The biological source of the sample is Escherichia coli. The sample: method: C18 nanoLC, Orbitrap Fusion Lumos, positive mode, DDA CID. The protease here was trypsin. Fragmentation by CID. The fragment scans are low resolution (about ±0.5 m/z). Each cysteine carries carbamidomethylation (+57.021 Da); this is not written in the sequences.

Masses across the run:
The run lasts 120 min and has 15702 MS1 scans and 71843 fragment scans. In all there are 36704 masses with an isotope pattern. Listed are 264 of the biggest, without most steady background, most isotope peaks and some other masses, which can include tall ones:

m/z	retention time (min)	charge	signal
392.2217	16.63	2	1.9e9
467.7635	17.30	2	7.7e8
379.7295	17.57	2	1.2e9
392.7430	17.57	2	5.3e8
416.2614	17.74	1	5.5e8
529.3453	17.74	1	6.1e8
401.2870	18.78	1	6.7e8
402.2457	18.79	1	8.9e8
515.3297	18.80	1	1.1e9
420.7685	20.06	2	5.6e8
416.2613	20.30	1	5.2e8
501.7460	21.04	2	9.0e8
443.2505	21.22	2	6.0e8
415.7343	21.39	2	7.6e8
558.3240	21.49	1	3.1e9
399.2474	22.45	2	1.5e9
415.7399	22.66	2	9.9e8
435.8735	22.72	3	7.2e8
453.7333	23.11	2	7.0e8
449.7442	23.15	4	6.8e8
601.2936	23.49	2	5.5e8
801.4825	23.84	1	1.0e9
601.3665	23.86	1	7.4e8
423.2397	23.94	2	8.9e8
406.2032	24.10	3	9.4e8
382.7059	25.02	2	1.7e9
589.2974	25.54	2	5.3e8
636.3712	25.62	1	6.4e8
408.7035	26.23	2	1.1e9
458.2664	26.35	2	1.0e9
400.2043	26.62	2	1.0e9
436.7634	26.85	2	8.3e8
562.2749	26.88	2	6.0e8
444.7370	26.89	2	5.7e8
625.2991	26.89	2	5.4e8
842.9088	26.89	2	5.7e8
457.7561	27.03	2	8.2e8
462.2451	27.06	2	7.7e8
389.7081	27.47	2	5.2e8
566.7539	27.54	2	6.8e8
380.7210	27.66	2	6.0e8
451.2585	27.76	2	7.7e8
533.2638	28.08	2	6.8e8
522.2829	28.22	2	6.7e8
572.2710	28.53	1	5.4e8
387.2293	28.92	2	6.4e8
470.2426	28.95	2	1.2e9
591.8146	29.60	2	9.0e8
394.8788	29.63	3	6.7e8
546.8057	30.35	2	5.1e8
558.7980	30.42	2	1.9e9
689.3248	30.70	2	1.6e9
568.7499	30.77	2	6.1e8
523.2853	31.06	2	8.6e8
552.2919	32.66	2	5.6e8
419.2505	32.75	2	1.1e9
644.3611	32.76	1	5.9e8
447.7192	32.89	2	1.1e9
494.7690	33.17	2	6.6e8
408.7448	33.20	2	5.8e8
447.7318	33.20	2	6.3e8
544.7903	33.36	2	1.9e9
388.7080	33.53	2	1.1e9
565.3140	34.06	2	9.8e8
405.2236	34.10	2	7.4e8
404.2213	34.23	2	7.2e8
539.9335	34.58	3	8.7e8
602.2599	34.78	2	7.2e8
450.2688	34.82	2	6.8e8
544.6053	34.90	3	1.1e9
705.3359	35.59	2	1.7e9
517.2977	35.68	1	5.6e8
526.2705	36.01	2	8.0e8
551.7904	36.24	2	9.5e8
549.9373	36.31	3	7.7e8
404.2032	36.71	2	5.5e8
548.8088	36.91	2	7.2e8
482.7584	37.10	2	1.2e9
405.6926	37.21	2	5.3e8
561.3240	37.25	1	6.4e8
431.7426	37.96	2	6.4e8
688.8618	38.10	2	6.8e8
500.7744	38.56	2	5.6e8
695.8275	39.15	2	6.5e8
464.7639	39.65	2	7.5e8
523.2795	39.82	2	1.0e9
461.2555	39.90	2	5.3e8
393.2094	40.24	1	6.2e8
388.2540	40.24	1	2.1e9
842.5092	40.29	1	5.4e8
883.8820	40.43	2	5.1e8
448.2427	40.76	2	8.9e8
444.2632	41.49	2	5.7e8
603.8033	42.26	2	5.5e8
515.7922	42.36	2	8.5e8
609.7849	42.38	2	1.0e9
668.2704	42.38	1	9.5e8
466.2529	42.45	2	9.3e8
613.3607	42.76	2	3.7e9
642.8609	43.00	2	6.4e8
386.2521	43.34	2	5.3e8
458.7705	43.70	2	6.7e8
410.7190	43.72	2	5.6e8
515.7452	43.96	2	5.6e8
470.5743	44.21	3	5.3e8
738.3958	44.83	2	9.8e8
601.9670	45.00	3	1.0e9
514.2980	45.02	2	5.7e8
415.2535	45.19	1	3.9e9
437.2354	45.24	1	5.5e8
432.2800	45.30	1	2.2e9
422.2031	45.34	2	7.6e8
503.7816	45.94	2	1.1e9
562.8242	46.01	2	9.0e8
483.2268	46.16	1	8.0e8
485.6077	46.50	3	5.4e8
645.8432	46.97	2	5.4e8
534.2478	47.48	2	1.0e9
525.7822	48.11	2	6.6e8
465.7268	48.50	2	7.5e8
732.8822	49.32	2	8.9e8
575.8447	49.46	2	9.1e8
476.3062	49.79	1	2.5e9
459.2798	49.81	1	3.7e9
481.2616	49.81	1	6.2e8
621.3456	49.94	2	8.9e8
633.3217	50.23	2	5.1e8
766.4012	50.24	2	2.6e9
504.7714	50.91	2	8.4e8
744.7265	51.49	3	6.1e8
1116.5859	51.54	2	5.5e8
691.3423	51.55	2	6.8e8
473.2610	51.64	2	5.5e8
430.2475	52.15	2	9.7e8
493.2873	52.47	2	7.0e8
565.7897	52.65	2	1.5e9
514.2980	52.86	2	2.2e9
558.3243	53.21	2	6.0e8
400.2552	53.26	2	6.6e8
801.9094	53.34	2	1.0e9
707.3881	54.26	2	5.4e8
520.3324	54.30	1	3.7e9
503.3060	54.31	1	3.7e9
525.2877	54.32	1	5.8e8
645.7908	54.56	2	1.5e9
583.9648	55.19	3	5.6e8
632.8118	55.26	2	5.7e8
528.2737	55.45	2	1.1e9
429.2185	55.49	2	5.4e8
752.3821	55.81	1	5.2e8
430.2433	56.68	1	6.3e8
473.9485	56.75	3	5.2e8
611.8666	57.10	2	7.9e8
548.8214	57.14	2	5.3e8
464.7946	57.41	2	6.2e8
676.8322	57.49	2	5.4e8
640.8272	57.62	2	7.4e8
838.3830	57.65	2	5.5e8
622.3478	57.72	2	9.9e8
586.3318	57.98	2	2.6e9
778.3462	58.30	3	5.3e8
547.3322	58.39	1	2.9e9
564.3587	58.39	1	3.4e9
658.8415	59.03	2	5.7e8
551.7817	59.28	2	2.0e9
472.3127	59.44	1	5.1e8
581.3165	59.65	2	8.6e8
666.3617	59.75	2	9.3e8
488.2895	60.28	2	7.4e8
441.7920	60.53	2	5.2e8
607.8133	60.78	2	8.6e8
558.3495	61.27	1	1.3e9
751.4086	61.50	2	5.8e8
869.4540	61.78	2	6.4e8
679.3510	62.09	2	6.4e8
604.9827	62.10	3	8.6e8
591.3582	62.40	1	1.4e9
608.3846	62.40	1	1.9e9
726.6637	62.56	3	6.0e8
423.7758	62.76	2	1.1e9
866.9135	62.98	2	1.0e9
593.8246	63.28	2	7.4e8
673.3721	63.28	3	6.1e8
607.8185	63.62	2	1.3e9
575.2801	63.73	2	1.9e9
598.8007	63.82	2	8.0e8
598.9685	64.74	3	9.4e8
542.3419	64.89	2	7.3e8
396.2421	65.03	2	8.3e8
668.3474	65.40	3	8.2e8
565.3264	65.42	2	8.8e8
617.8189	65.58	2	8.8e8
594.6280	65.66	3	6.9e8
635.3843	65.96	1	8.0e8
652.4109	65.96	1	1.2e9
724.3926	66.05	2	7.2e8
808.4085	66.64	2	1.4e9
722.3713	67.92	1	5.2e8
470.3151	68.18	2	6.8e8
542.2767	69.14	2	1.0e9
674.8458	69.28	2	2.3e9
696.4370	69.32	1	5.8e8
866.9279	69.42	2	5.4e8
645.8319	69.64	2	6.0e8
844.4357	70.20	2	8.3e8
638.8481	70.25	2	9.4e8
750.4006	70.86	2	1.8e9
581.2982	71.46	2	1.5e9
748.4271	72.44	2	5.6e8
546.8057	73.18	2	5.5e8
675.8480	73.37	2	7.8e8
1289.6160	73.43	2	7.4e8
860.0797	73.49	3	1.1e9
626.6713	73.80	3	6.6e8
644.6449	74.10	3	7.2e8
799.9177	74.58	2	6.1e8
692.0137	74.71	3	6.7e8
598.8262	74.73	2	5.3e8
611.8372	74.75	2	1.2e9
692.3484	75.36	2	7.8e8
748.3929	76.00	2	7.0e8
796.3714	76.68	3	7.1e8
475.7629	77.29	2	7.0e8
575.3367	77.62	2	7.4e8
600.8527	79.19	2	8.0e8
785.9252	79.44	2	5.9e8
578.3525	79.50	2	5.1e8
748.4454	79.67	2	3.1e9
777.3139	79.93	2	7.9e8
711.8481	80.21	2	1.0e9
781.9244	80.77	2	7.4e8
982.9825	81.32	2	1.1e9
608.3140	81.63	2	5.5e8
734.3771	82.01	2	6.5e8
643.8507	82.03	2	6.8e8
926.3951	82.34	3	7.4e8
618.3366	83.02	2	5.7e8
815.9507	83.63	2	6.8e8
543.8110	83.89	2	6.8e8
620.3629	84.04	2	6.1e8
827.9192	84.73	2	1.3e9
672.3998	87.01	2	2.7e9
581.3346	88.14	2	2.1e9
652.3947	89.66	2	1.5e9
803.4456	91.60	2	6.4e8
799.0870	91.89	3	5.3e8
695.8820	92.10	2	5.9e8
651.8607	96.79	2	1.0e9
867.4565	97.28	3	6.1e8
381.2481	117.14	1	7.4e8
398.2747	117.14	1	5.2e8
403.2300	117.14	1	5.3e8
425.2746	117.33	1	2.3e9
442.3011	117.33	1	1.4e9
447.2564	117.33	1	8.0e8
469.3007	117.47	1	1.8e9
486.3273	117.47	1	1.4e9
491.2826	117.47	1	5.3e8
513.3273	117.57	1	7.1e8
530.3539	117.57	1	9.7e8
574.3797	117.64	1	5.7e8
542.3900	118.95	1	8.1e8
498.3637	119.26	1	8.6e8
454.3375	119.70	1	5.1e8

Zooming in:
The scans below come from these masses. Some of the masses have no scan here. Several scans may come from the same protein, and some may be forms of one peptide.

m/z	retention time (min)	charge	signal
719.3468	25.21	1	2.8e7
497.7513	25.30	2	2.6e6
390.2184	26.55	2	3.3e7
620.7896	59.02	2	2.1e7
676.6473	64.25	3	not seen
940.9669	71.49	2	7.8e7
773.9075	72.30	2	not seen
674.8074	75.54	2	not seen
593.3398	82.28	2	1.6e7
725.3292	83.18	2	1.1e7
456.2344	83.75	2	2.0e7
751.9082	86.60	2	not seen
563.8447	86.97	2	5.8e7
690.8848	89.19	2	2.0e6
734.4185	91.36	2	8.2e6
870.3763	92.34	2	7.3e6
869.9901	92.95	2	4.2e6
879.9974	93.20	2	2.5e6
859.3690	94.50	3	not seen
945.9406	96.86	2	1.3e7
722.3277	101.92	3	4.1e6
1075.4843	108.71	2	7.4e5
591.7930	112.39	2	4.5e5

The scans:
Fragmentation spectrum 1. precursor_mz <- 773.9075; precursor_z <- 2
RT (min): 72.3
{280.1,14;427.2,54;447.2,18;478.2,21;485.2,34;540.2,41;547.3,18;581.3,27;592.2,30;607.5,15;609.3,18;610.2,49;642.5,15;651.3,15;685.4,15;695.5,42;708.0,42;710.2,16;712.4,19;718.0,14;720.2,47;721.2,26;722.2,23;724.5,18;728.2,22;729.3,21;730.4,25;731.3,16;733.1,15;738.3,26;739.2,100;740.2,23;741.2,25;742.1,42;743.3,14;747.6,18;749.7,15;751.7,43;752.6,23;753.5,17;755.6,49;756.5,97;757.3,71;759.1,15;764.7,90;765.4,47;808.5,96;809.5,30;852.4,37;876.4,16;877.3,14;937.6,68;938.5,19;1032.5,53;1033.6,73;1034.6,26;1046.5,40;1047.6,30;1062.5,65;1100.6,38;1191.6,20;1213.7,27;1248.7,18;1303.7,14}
Labelled peaks: 447.2 = y4, 610.2 = y5 +Y, 739.2 = y6 +E, 852.4 = y7 +I, 1062.5 = y9 +PI, 1191.6 = y10 +E, 485.2 = b4, 695.5 = b6 +PI, 808.5 = b7 +I, 937.6 = b8 +E, 1100.6 = b9 +Y, 1213.7 = b10 +L, 607.5 = b10++, 708.0 = b12++ +NS, 764.7 = precursor-H2O++, 740.2 = y6 13C, 809.5 = b7 13C, 938.5 = b8 13C
Hits:
1) LNKEPIIEYLNSN [0.99]
Source protein: Aconitate hydratase B (acnB, P36683)

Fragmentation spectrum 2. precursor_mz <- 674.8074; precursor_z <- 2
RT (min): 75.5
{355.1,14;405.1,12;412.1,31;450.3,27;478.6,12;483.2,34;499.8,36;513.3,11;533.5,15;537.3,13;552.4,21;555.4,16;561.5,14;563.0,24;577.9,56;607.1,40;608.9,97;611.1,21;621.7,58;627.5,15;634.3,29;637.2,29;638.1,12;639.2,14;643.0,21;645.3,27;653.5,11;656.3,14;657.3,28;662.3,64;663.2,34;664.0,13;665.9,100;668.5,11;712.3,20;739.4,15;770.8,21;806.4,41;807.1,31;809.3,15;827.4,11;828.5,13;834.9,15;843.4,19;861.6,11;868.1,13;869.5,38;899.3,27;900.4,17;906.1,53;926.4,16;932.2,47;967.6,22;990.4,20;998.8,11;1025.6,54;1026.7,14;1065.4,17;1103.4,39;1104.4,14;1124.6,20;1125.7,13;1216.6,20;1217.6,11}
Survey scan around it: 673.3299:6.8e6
Labelled peaks: 637.2 = y5, 899.3 = y7 +YV, 712.3 = b6, 827.4 = b7 +D, 990.4 = b8 +Y, 1103.4 = b9 +I, 1216.6 = b10 +I, 809.3 = b7-H2O, 665.9 = precursor-H2O++, 638.1 = y5 13C, 900.4 = y7 13C, 1104.4 = b9 13C, 1217.6 = b10 13C
Hits:
1) NM[Oxidation]STYVDYIIN [0.70]
Source protein: Outer membrane porin F (ompF, P02931), if the peptide is right

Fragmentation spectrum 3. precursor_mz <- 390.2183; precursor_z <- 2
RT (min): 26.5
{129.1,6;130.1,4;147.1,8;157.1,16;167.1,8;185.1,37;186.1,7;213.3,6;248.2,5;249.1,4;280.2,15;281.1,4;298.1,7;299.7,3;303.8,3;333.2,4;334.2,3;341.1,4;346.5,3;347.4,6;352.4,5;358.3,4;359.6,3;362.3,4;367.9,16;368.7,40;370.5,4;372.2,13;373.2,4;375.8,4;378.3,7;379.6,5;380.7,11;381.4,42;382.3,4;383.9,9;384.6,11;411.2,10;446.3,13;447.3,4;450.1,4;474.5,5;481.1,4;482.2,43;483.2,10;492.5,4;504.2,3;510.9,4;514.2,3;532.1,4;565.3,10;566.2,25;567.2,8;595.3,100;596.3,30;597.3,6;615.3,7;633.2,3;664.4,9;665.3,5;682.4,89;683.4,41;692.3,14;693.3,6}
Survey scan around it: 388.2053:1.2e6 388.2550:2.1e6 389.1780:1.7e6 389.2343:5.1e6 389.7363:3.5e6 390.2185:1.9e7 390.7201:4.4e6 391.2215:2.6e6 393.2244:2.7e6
Labelled peaks: 147.1 = y1 +K, 248.2 = y2 +T, 411.2 = y3 +Y, 482.2 = y4 +A, 595.3 = y5 +I, 682.4 = y6 +S, 185.1 = b2 +PS, 298.1 = b3 +I, 532.1 = b5 +AY, 633.2 = b6 +T, 664.4 = y6-H2O, 167.1 = b2-H2O, 280.2 = b3-H2O, 514.2 = b5-H2O, 615.3 = b6-H2O, 157.1 = a2, 504.2 = a5, 381.4 = precursor-H2O++, 483.2 = y4 13C, 596.3 = y5 13C, 683.4 = y6 13C
Hits:
1) PSIAYTK [0.99]
Source protein: Outer membrane porin F (ompF, P02931)

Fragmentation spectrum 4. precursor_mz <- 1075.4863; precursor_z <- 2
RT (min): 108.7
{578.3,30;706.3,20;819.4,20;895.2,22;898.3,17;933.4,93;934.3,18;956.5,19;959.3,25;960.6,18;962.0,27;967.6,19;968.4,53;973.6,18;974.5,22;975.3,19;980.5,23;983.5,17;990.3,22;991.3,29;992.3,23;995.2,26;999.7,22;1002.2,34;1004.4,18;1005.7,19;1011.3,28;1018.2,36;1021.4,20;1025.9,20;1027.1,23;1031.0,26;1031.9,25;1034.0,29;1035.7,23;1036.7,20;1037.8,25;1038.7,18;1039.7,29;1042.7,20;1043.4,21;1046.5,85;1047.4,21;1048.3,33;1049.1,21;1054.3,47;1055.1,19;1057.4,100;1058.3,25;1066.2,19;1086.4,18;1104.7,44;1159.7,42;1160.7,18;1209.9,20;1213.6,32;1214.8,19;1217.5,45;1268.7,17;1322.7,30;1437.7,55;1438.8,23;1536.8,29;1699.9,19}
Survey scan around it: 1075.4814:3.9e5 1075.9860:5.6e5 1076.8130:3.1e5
Labelled peaks: 578.3 = y5, 819.4 = y7 +QI, 933.4 = y8 +N, 1046.5 = y9 +I, 1159.7 = y10 +I, 1322.7 = y11 +Y, 1437.7 = y12 +D, 1536.8 = y13 +V, 1699.9 = y14 +Y, 1018.2 = y17++ +M[Oxidation]ST, 991.3 = b8, 1217.5 = b10 +II, 1086.4 = b9-H2O, 934.3 = y8 13C, 992.3 = b8 13C, 1047.4 = y9 13C, 1160.7 = y10 13C, 1438.8 = y12 13C
Hits:
1) N[Deamidated]M[Oxidation]STYVDYIINQIDSDNK [0.95]
Source protein: Outer membrane porin F (ompF, P02931)

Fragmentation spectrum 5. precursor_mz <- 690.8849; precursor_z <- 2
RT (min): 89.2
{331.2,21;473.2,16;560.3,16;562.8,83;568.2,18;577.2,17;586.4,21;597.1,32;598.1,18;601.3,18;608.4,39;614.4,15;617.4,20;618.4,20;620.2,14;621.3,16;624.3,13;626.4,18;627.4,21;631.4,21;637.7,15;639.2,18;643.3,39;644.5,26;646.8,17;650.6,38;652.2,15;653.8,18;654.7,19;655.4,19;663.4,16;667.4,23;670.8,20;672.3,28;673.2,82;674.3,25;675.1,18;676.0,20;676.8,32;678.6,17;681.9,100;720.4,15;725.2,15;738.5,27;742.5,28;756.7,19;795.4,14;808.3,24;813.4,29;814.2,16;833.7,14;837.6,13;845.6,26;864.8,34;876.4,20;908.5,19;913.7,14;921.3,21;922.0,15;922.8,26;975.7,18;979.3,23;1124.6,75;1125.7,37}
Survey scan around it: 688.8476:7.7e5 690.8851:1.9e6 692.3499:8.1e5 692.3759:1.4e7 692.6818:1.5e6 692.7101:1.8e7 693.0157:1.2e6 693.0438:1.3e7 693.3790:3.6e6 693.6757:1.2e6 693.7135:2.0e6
Labelled peaks: 473.2 = y4, 586.4 = y5 +I, 643.3 = y6 +G, 742.5 = y7 +V, 813.4 = y8 +A, 1124.6 = y11 +PTL, 562.8 = y11++, 655.4 = y14++ +GGA, 568.2 = b7, 738.5 = b9 +AV, 795.4 = b10 +G, 908.5 = b11 +I, 608.4 = b14++ +AHV, 621.3 = b8-H2O, 720.4 = b9-H2O, 681.9 = precursor-H2O++, 814.2 = y8 13C, 1125.7 = y11 13C
Hits:
1) AGGAPTLAVGIAHVF [0.99]
Source protein: Pyruvate/proton symporter BtsT (btsT, P39396)

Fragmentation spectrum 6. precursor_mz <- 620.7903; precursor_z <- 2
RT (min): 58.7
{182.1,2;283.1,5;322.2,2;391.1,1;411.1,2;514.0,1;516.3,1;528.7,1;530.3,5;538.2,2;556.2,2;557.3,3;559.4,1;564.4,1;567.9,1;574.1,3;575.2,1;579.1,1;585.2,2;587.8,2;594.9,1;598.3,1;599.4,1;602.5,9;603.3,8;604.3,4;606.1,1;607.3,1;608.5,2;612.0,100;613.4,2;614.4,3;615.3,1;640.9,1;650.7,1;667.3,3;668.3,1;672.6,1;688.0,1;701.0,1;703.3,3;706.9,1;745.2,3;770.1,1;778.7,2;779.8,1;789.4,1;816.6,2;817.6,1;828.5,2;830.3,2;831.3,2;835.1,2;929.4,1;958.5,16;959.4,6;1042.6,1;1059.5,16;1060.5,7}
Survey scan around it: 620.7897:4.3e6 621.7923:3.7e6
Labelled peaks: 182.1 = y1 +Y, 283.1 = y2 +T, 411.1 = y3 +Q, 574.1 = y4 +Y, 703.3 = y5 +E, 538.2 = b5, 667.3 = b6 +E, 958.5 = b8 +YQ, 1059.5 = b9 +T, 556.2 = y4-H2O, 557.3 = y4-NH3, 612.0 = precursor-H2O++, 575.2 = y4 13C, 668.3 = b6 13C, 959.4 = b8 13C, 1060.5 = b9 13C
Hits:
1) LPTPEEYQTY [0.99]
Source protein: Aconitate hydratase B (acnB, P36683)

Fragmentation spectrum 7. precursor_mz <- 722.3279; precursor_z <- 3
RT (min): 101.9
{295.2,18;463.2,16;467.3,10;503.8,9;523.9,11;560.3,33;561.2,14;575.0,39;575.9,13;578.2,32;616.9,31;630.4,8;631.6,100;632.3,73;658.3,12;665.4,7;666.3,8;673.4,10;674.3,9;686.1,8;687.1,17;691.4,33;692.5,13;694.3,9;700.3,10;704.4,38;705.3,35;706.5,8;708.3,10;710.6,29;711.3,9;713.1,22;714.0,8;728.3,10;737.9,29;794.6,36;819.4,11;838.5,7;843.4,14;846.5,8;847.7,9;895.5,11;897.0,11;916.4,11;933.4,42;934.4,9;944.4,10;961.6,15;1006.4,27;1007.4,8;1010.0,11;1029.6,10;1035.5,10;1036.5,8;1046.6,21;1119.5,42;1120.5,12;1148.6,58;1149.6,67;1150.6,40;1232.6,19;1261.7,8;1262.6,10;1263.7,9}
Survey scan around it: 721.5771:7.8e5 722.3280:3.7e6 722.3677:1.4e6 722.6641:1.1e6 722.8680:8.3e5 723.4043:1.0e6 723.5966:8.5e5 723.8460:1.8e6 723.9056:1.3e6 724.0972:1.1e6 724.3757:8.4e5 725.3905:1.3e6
Relative to scan 4, this peptide measures about 15.00 Da heavier. Shared peaks include that scan's y5, y7, y8 and y9. Shifted by that mass: that scan's b8 to 1006.4, b10 to 1232.6.
Labelled peaks: 463.2 = y4, 578.2 = y5 +D, 691.4 = y6 +I, 819.4 = y7 +Q, 933.4 = y8 +N, 467.3 = y8++, 1046.6 = y9 +I, 523.9 = y9++, 728.3 = b6, 843.4 = b7 +D, 1006.4 = b8 +Y, 1119.5 = b9 +I, 560.3 = b9++, 1232.6 = b10 +I, 616.9 = b10++, 737.9 = b12++ +NQ, 794.6 = b13++ +I, 895.5 = b15++ +DS, 1010.0 = b17++ +DN, 916.4 = y8-NH3, 711.3 = b6-NH3, 700.3 = a6, 692.5 = y6 13C, 934.4 = y8 13C, 1007.4 = b8 13C, 1120.5 = b9 13C
Hits:
1) NM[Dioxidation]STYVDYIINQIDSDNK [0.85]
Source protein: Outer membrane porin F (ompF, P02931)

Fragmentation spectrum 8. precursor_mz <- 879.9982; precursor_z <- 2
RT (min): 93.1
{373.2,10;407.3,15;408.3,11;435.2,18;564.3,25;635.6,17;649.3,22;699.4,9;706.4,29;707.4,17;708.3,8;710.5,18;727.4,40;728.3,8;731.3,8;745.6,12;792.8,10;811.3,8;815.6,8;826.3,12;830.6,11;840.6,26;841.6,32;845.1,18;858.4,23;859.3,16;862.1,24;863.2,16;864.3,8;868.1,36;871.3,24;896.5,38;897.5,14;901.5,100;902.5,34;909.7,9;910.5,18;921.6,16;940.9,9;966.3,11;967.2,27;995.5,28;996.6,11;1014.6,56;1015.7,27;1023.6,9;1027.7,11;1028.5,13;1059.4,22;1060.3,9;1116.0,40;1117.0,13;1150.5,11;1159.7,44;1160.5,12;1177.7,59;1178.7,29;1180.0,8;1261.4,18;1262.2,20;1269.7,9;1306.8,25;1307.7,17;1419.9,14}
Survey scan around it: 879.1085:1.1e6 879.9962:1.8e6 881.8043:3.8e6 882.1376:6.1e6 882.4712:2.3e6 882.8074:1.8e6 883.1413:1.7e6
Labelled peaks: 373.2 = y3 +LLK, 699.4 = y6 +NIV, 901.5 = y8 +N[Deamidated]S, 1014.6 = y9 +L, 1177.7 = y10 +Y, 1306.8 = y11 +E, 1419.9 = y12 +I, 710.5 = y12++, 815.6 = y14++ +PI, 858.4 = b7, 435.2 = b4-H2O, 564.3 = b5-H2O, 727.4 = b6-H2O, 1269.7 = b11-H2O, 728.3 = b6-H2O 13C, 859.3 = b7 13C, 902.5 = y8 13C, 1015.7 = y9 13C, 1178.7 = y10 13C, 1307.7 = y11 13C
Hits:
1) EPIIEYLN[Deamidated]SNIVLLK [0.80]
2) EPIIEYLNSN[Deamidated]IVLLK [0.15]
Same sequence; the site is what is uncertain.
Source protein: Aconitate hydratase B (acnB, P36683)

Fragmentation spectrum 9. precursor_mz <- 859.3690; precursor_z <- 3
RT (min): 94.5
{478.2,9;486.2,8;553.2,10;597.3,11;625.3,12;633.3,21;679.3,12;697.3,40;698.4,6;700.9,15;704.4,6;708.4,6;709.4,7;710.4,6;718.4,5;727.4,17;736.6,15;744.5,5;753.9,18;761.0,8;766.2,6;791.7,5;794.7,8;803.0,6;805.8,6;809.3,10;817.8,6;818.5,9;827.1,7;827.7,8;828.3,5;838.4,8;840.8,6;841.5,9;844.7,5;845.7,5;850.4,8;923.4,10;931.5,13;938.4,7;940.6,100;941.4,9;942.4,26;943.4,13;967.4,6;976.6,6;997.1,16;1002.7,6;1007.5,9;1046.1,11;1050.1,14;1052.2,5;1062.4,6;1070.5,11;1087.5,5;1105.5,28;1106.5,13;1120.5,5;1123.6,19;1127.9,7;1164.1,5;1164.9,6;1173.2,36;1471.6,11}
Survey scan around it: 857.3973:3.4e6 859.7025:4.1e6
Labelled peaks: 478.2 = y4, 625.3 = y5 +F, 942.4 = y8 +SDD, 1105.5 = y9 +Y, 553.2 = y9++, 753.9 = y14++, 827.7 = y15++ +F, 940.6 = y17++ +PE, 997.1 = y18++ +L, 697.3 = b6, 923.4 = b8 +PE, 700.9 = b13++, 1471.6 = b14 +A, 736.6 = b14++, 817.8 = b15++ +Y, 976.6 = b18++ +SDD, 1050.1 = b19++ +F, 1123.6 = b20++ +F, 1173.2 = b21++ +V, 838.4 = y7-NH3, 1087.5 = y9-H2O, 931.5 = y17-H2O++, 679.3 = b6-H2O, 727.4 = b14-H2O++, 967.4 = b18-H2O++, 1164.1 = b21-H2O++, 1070.5 = b9 or y19++, 698.4 = b6 13C, 943.4 = y8 13C, 1106.5 = y9 13C
Hits:
1) GYTDM[Oxidation]LPEFGGDTAYSDDFFVGR [0.90]
Source protein: Outer membrane porin F (ompF, P02931)

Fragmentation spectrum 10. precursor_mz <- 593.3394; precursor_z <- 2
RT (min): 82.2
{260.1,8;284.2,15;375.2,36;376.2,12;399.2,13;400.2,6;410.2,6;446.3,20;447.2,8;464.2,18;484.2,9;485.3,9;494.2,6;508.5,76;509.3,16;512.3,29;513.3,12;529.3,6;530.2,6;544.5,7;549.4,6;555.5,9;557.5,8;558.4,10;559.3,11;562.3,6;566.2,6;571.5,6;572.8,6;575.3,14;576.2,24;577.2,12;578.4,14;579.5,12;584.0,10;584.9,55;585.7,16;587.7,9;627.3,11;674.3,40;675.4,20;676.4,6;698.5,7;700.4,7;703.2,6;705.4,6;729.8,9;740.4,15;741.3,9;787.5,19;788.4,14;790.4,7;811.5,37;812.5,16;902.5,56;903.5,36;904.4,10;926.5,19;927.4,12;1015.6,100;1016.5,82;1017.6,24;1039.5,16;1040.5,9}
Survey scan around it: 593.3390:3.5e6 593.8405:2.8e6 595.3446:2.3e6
Labelled peaks: 260.1 = y2 +IK, 375.2 = y3 +D, 446.3 = y4 +A, 559.3 = y5 +L, 674.3 = y6 +D, 787.5 = y7 +I, 902.5 = y8 +D, 1015.6 = y9 +I, 508.5 = y9++, 284.2 = b3 +AVI, 399.2 = b4 +D, 512.3 = b5 +I, 627.3 = b6 +D, 740.4 = b7 +L, 811.5 = b8 +A, 926.5 = b9 +D, 1039.5 = b10 +I, 494.2 = b5-H2O, 376.2 = y3 13C, 513.3 = b5 13C, 675.4 = y6 13C, 741.3 = b7 13C, 812.5 = b8 13C, 903.5 = y8 13C, 927.4 = b9 13C, 1016.5 = y9 13C, 1040.5 = b10 13C
Hits:
1) AVIDIDLADIK [0.99]
Source protein: Aconitate hydratase B (acnB, P36683)

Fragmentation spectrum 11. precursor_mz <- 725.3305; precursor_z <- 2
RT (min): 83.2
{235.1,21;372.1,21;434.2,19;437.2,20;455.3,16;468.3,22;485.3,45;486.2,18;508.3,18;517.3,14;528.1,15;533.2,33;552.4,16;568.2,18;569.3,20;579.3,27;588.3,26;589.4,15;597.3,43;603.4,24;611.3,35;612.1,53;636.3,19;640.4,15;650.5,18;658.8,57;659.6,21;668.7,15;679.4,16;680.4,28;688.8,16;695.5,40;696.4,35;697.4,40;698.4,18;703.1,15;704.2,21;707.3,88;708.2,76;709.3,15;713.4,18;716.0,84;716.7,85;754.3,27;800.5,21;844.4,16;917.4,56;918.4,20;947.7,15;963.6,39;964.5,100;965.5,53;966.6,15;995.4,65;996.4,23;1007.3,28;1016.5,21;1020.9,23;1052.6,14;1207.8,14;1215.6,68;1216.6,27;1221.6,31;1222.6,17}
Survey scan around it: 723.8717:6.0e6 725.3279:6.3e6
Labelled peaks: 235.1 = y2 +TD, 455.3 = y4 +GY, 568.2 = y5 +L, 754.3 = y7 +DA, 917.4 = y8 +Y, 1016.5 = y9 +V, 434.2 = b4, 533.2 = b5 +V, 995.4 = b9, 1052.6 = b10 +G, 1215.6 = b11 +Y, 437.2 = y4-H2O, 679.4 = b6-NH3, 716.0 = precursor-H2O++, 918.4 = y8 13C, 996.4 = b9 13C, 1216.6 = b11 13C
Hits:
1) NYGVVYDALGYTD [0.99]
Source protein: Outer membrane porin F (ompF, P02931)

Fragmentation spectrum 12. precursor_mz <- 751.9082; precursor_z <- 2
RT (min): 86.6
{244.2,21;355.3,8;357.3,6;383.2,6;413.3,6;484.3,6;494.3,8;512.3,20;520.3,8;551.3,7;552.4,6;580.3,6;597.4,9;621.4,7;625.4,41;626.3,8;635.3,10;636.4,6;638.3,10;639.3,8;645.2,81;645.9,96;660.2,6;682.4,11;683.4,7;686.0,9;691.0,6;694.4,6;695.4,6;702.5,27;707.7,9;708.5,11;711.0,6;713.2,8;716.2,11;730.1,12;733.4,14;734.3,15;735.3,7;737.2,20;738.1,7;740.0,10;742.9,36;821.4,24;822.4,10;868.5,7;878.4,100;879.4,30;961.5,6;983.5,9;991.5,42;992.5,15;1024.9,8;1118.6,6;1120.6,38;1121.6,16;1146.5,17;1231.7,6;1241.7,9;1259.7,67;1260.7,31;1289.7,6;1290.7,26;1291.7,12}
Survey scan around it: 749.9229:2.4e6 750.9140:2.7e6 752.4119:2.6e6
Labelled peaks: none
Hits: no peptide assigned

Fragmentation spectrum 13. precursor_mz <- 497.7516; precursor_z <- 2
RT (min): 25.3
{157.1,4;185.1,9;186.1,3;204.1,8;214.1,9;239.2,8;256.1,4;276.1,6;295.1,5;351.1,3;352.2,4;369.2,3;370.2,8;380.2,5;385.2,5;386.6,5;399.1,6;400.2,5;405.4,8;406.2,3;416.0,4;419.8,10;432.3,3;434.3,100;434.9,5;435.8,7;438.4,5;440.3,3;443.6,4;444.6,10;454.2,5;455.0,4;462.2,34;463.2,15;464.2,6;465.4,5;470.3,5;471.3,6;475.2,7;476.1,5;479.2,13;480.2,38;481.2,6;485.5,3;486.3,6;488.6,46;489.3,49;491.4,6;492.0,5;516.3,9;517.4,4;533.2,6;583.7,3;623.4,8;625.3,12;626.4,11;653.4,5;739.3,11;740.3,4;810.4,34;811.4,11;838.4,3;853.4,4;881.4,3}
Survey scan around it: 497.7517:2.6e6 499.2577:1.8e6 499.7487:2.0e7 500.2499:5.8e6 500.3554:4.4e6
Labelled peaks: 276.1 = y2 +TR, 462.2 = y4 +GE, 625.3 = y5 +Y, 739.3 = y6 +N, 810.4 = y7 +A, 881.4 = y8 +A, 185.1 = b2 +LA, 256.1 = b3 +A, 370.2 = b4 +N, 533.2 = b5 +Y, 352.2 = b4-H2O, 516.3 = b5-NH3, 488.6 = precursor-H2O++, 517.4 = b5-NH3 13C, 740.3 = y6 13C, 811.4 = y7 13C
Hits:
1) LAANYGETR [0.99]
Source protein: Outer membrane porin F (ompF, P02931)

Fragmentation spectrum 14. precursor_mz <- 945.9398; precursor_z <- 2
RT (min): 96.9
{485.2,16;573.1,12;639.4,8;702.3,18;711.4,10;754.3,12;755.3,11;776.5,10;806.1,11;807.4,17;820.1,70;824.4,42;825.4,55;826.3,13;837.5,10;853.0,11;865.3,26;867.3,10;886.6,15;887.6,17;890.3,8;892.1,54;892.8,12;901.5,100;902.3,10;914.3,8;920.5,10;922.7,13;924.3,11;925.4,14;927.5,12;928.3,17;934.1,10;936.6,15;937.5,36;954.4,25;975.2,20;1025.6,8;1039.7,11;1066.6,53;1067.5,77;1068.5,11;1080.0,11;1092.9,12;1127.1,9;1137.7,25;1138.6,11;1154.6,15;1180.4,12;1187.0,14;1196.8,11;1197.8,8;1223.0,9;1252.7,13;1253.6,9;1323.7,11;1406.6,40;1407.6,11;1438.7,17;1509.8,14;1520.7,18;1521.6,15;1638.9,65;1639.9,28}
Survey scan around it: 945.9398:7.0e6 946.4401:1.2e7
Labelled peaks: 639.4 = y6, 754.3 = y7 +D, 825.4 = y8 +A, 954.4 = y9 +E, 1067.5 = y10 +L, 1180.4 = y11 +L, 1406.6 = y13 +PE, 1520.7 = y14 +N, 485.2 = b4, 711.4 = b6 +PE, 824.4 = b7 +L, 1066.6 = b9 +LE, 1137.7 = b10 +A, 1252.7 = b11 +D, 1323.7 = b12 +A, 1438.7 = b13 +D, 1509.8 = b14 +A, 1638.9 = b15 +E, 920.5 = b8-NH3, 807.4 = b7-NH3 or y8-H2O, 826.3 = y8 13C, 1068.5 = y10 13C, 1138.6 = b10 13C, 1253.6 = b11 13C, 1407.6 = y13 13C, 1521.6 = y14 13C, 1639.9 = b15 13C
Hits:
1) WLANPELLEADADAEYA [0.99]
Source protein: Aconitate hydratase B (acnB, P36683)

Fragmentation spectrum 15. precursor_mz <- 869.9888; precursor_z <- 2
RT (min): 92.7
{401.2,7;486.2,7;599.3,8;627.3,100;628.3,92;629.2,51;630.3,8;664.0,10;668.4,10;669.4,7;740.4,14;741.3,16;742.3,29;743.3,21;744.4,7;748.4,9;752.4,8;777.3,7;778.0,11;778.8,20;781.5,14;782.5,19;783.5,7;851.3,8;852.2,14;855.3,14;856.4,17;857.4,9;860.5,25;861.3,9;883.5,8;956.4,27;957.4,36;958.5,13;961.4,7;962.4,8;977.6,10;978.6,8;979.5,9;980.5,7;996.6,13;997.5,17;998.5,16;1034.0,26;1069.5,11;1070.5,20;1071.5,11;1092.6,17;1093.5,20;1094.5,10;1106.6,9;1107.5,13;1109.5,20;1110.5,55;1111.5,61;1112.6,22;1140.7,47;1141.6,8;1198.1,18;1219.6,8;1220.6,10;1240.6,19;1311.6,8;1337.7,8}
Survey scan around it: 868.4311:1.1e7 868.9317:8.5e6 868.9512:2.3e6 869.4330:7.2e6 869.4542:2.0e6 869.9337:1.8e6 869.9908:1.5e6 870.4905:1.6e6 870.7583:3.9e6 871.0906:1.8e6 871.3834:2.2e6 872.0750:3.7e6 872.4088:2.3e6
Labelled peaks: 743.3 = y7, 856.4 = y8 +L, 1112.6 = y10 +KK, 627.3 = b6, 883.5 = b8 +KK, 996.6 = b9 +L, 1110.5 = b10 +N, 979.5 = b9-NH3, 1092.6 = b10-H2O, 1093.5 = b10-NH3, 599.3 = a6, 744.4 = y7 13C, 857.4 = y8 13C, 980.5 = b9-NH3 13C
Hits:
1) EILAEAKKLNDAQAPK [0.90]
Source protein: Immunoglobulin G-binding protein A (spa, P38507, Staphylococcus aureus), a common contaminant

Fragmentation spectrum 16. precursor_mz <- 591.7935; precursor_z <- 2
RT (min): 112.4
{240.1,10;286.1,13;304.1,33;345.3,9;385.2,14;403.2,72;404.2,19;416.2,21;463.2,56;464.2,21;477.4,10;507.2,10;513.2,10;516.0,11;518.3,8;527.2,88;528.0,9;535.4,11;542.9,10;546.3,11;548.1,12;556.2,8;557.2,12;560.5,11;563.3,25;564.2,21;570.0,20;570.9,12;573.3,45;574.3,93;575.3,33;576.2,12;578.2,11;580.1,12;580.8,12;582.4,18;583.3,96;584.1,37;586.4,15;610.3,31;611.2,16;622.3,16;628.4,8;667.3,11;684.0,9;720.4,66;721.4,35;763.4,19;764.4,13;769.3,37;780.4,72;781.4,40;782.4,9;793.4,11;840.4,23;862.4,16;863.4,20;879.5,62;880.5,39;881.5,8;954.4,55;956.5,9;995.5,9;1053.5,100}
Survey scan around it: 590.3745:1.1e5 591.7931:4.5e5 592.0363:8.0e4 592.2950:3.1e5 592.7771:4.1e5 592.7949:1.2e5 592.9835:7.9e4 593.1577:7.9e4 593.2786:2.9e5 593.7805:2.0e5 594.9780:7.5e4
Labelled peaks: 304.1 = y3 +DGL, 403.2 = y4 +V, 573.3 = y6 +GL, 720.4 = y7 +F, 463.2 = b4, 610.3 = b5 +F, 667.3 = b6 +G, 780.4 = b7 +L, 879.5 = b8 +V, 286.1 = y3-H2O, 385.2 = y4-H2O, 556.2 = y6-NH3, 763.4 = b7-NH3, 862.4 = b8-NH3, 404.2 = y4 13C, 464.2 = b4 13C, 611.2 = b5 13C, 721.4 = y7 13C, 781.4 = b7 13C, 880.5 = b8 13C
Hits:
1) NSNFFGLVDGL [0.99]
Source protein: Outer membrane porin F (ompF, P02931)

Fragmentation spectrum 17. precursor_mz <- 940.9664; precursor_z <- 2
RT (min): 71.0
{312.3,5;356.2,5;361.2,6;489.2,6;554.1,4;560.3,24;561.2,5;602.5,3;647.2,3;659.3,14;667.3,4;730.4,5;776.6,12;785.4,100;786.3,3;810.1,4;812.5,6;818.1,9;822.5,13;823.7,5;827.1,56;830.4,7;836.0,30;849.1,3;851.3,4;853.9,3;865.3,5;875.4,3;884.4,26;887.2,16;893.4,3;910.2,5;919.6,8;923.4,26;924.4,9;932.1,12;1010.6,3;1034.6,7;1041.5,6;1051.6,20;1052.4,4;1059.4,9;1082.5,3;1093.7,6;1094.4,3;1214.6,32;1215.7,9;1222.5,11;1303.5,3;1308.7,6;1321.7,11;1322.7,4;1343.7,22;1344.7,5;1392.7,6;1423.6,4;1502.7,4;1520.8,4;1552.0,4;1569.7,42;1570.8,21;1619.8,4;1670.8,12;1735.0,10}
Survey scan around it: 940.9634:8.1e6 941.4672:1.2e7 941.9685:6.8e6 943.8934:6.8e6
Compared with scan 6, this peptide measures about 640.35 Da heavier. The peaks in common include scan 6's b6 and b9. Moved by the same mass: scan 6's y1 to 822.5 (y7 here), y2 to 923.4 (y8 here), y3 to 1051.6 (y9 here), y4 to 1214.6 (y10 here), y5 to 1343.7 (y11 here).
Labelled peaks: 361.2 = y3 +VDK, 489.2 = y4 +Q, 560.3 = y5 +A, 659.3 = y6 +V, 822.5 = y7 +Y, 923.4 = y8 +T, 1051.6 = y9 +Q, 1214.6 = y10 +Y, 1343.7 = y11 +E, 1569.7 = y13 +PE, 785.4 = y13++, 1670.8 = y14 +T, 836.0 = y14++, 884.4 = y15++ +P, 312.3 = b3 +LPT, 667.3 = b6 +PEE, 830.4 = b7 +Y, 1059.4 = b9 +QT, 1222.5 = b10 +Y, 1321.7 = b11 +V, 1392.7 = b12 +A, 1520.8 = b13 +Q, 1619.8 = b14 +V, 1735.0 = b15 +D, 1034.6 = y9-NH3, 776.6 = y13-H2O++, 827.1 = y14-H2O++, 812.5 = b7-H2O, 1041.5 = b9-H2O, 1502.7 = b13-H2O, 932.1 = precursor-H2O++, 561.2 = y5 13C, 924.4 = y8 13C, 1052.4 = y9 13C, 1215.7 = y10 13C, 1322.7 = b11 13C, 1344.7 = y11 13C, 1570.8 = y13 13C
Hits:
1) LPTPEEYQTYVAQVDK [0.99]
Source protein: Aconitate hydratase B (acnB, P36683)

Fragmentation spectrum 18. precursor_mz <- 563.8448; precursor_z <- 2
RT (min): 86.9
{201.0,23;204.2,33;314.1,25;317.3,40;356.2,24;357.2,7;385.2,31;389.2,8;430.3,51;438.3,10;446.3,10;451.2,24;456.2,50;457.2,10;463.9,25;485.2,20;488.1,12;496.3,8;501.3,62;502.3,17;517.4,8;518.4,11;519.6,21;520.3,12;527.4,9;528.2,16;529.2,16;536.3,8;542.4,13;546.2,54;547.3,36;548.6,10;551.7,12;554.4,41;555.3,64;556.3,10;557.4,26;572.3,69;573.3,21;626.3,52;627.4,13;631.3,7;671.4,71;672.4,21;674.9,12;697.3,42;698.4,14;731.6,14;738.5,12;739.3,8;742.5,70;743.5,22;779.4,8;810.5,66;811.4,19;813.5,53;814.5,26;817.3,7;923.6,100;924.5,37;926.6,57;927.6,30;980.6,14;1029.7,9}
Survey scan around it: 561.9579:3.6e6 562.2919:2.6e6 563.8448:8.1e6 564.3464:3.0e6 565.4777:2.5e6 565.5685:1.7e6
Labelled peaks: 204.2 = y2 +GK, 317.3 = y3 +I, 430.3 = y4 +L, 501.3 = y5 +A, 572.3 = y6 +A, 671.4 = y7 +V, 742.5 = y8 +A, 813.5 = y9 +A, 926.6 = y10 +L, 463.9 = y10++, 528.2 = y11++ +E, 201.0 = b2 +AE, 314.1 = b3 +L, 385.2 = b4 +A, 456.2 = b5 +A, 626.3 = b7 +VA, 697.3 = b8 +A, 810.5 = b9 +L, 923.6 = b10 +I, 980.6 = b11 +G, 438.3 = b5-H2O, 457.2 = b5 13C, 502.3 = y5 13C, 573.3 = y6 13C, 627.4 = b7 13C, 672.4 = y7 13C, 698.4 = b8 13C, 743.5 = y8 13C, 811.4 = b9 13C, 814.5 = y9 13C, 924.5 = b10 13C, 927.6 = y10 13C
Hits:
1) AELAAVAALIGK [0.99]
Source protein: Aconitate hydratase B (acnB, P36683)

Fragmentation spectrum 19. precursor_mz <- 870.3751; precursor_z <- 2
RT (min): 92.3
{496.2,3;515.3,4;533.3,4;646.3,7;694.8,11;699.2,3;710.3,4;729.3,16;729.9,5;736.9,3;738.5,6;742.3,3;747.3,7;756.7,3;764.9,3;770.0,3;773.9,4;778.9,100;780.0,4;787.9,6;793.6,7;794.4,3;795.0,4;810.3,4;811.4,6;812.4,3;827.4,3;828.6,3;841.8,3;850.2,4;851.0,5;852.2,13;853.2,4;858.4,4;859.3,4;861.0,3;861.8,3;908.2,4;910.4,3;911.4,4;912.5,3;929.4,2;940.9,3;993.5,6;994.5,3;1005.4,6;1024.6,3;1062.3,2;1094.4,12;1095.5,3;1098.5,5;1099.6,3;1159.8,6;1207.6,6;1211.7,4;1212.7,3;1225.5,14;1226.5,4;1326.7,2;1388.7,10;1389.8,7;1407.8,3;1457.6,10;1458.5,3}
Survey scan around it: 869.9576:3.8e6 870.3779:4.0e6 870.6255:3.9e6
Labelled peaks: 993.5 = y8, 1094.4 = y9 +T, 533.3 = b5, 646.3 = b6 +L, 747.3 = b7 +T, 1005.4 = b9 +EE, 1225.5 = b11 +GY, 729.3 = b7-H2O, 858.4 = b8-H2O, 1457.6 = b13-H2O, 1388.7 = b12 or y12-H2O, 994.5 = y8 13C, 1095.5 = y9 13C, 1226.5 = b11 13C
Hits:
1) M[Oxidation]DAAQLTEEGYYSVF [0.99]
Source protein: Aconitate hydratase B (acnB, P36683)

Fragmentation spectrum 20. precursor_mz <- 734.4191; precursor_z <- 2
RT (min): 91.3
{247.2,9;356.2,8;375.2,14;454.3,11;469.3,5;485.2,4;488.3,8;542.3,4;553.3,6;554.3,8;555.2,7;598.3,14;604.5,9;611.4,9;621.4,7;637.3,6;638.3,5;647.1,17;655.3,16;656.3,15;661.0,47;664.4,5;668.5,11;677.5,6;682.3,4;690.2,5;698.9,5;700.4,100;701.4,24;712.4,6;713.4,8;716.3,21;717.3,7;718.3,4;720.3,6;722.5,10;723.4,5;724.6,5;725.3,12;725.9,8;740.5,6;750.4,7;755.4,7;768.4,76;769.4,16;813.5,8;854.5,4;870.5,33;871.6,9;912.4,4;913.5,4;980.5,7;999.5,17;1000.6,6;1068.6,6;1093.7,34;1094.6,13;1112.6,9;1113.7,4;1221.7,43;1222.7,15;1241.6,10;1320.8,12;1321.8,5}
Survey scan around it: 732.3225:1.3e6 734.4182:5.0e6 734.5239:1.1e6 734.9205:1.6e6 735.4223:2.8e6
Labelled peaks: 247.2 = y2 +VE, 375.2 = y3 +K, 488.3 = y4 +L, 700.4 = y6 +PD, 813.5 = y7 +L, 870.5 = y8 +G, 999.5 = y9 +E, 1112.6 = y10 +I, 1241.6 = y11 +E, 621.4 = y11++, 356.2 = b3 +ILE, 469.3 = b4 +I, 598.3 = b5 +E, 655.3 = b6 +G, 768.4 = b7 +L, 980.5 = b9 +PD, 1093.7 = b10 +L, 1221.7 = b11 +K, 611.4 = b11++, 1320.8 = b12 +V, 661.0 = b12++, 682.3 = y6-H2O, 637.3 = b6-H2O, 750.4 = b7-H2O, 740.5 = a7, 725.3 = precursor-H2O++, 701.4 = y6 13C, 769.4 = b7 13C, 871.6 = y8 13C, 1000.6 = y9 13C, 1113.7 = y10 13C, 1222.7 = b11 13C, 1321.8 = b12 13C
Hits:
1) ILEIEGLPDLKVE [0.99]
Source protein: Aconitate hydratase B (acnB, P36683)

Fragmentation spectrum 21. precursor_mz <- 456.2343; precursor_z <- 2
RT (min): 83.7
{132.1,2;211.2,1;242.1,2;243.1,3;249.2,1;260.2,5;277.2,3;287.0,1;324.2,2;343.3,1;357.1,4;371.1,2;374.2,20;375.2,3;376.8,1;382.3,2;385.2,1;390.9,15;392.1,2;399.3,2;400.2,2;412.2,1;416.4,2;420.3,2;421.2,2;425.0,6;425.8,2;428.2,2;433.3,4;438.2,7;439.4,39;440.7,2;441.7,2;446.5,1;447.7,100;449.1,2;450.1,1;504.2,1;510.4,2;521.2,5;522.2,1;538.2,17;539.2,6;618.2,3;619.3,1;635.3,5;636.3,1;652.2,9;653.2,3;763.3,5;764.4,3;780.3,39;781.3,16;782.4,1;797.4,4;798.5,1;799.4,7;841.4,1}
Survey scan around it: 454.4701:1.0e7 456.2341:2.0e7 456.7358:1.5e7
Labelled peaks: 132.1 = y1 +L, 260.2 = y2 +Q, 277.2 = b2 +YL, 538.2 = b4 +NF, 652.2 = b5 +N, 780.3 = b6 +Q, 242.1 = y2-H2O, 243.1 = y2-NH3, 357.1 = y3-NH3, 618.2 = y5-NH3, 763.3 = b6-NH3, 374.2 = y3 or b3-NH3, 539.2 = b4 13C, 619.3 = y5-NH3 13C, 653.2 = b5 13C, 781.3 = b6 13C
Hits:
1) YLNFNQL [0.98]
Source protein: Aconitate hydratase B (acnB, P36683)

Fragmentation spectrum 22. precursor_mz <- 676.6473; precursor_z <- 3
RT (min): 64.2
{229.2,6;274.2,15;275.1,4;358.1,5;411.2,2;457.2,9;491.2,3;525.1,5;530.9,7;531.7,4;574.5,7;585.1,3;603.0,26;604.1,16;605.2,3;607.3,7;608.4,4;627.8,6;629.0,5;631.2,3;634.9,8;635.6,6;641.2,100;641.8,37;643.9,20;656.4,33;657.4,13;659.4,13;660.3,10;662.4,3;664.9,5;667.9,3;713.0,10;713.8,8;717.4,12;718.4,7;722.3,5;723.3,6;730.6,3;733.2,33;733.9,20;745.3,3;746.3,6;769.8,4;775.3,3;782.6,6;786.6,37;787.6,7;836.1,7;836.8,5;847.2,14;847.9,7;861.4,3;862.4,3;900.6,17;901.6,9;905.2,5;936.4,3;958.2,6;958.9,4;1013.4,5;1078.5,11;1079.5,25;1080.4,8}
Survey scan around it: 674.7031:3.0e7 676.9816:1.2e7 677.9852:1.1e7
Labelled peaks: none
Hits: unknown

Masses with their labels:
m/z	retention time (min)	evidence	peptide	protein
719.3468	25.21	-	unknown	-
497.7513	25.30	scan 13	LAANYGETR	ompF
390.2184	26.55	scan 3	PSIAYTK	ompF
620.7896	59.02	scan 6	LPTPEEYQTY	acnB
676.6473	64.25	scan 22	unknown	-
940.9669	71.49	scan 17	LPTPEEYQTYVAQVDK	acnB
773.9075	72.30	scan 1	LNKEPIIEYLNSN	acnB
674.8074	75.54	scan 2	NM[Oxidation]STYVDYIIN (uncertain)	ompF, if the peptide is right
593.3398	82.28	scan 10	AVIDIDLADIK	acnB
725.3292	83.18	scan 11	NYGVVYDALGYTD	ompF
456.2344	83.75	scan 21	YLNFNQL	acnB
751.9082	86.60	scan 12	unknown	-
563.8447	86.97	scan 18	AELAAVAALIGK	acnB
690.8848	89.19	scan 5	AGGAPTLAVGIAHVF	btsT
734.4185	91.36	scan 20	ILEIEGLPDLKVE	acnB
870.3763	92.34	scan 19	M[Oxidation]DAAQLTEEGYYSVF	acnB
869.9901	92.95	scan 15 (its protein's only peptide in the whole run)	EILAEAKKLNDAQAPK	spa of Staphylococcus aureus, a contaminant (rests on one peptide)
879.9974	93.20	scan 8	EPIIEYLN[Deamidated]SNIVLLK (site uncertain)	acnB
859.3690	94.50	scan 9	GYTDM[Oxidation]LPEFGGDTAYSDDFFVGR	ompF
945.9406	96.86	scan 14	WLANPELLEADADAEYA	acnB
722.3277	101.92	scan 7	NM[Dioxidation]STYVDYIINQIDSDNK	ompF
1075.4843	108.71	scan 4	N[Deamidated]M[Oxidation]STYVDYIINQIDSDNK	ompF
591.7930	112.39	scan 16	NSNFFGLVDGL	ompF

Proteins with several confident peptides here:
- Scans 1, 6, 8, 10, 14, 17, 18, 19, 20 and 21: 10 peptides of Aconitate hydratase B (acnB, P36683). These scans cover residues 578-590, 611-628, 651-678, 743-757, 808-835 and 843-849 of its 865 residues.
- Scans 3, 4, 7, 9, 11, 13 and 16: 6 peptides of Outer membrane porin F (ompF, P02931). These scans cover residues 123-154, 163-173, 249-257, 293-299 and 328-345 of its 362 residues. Scan 2 may belong here too.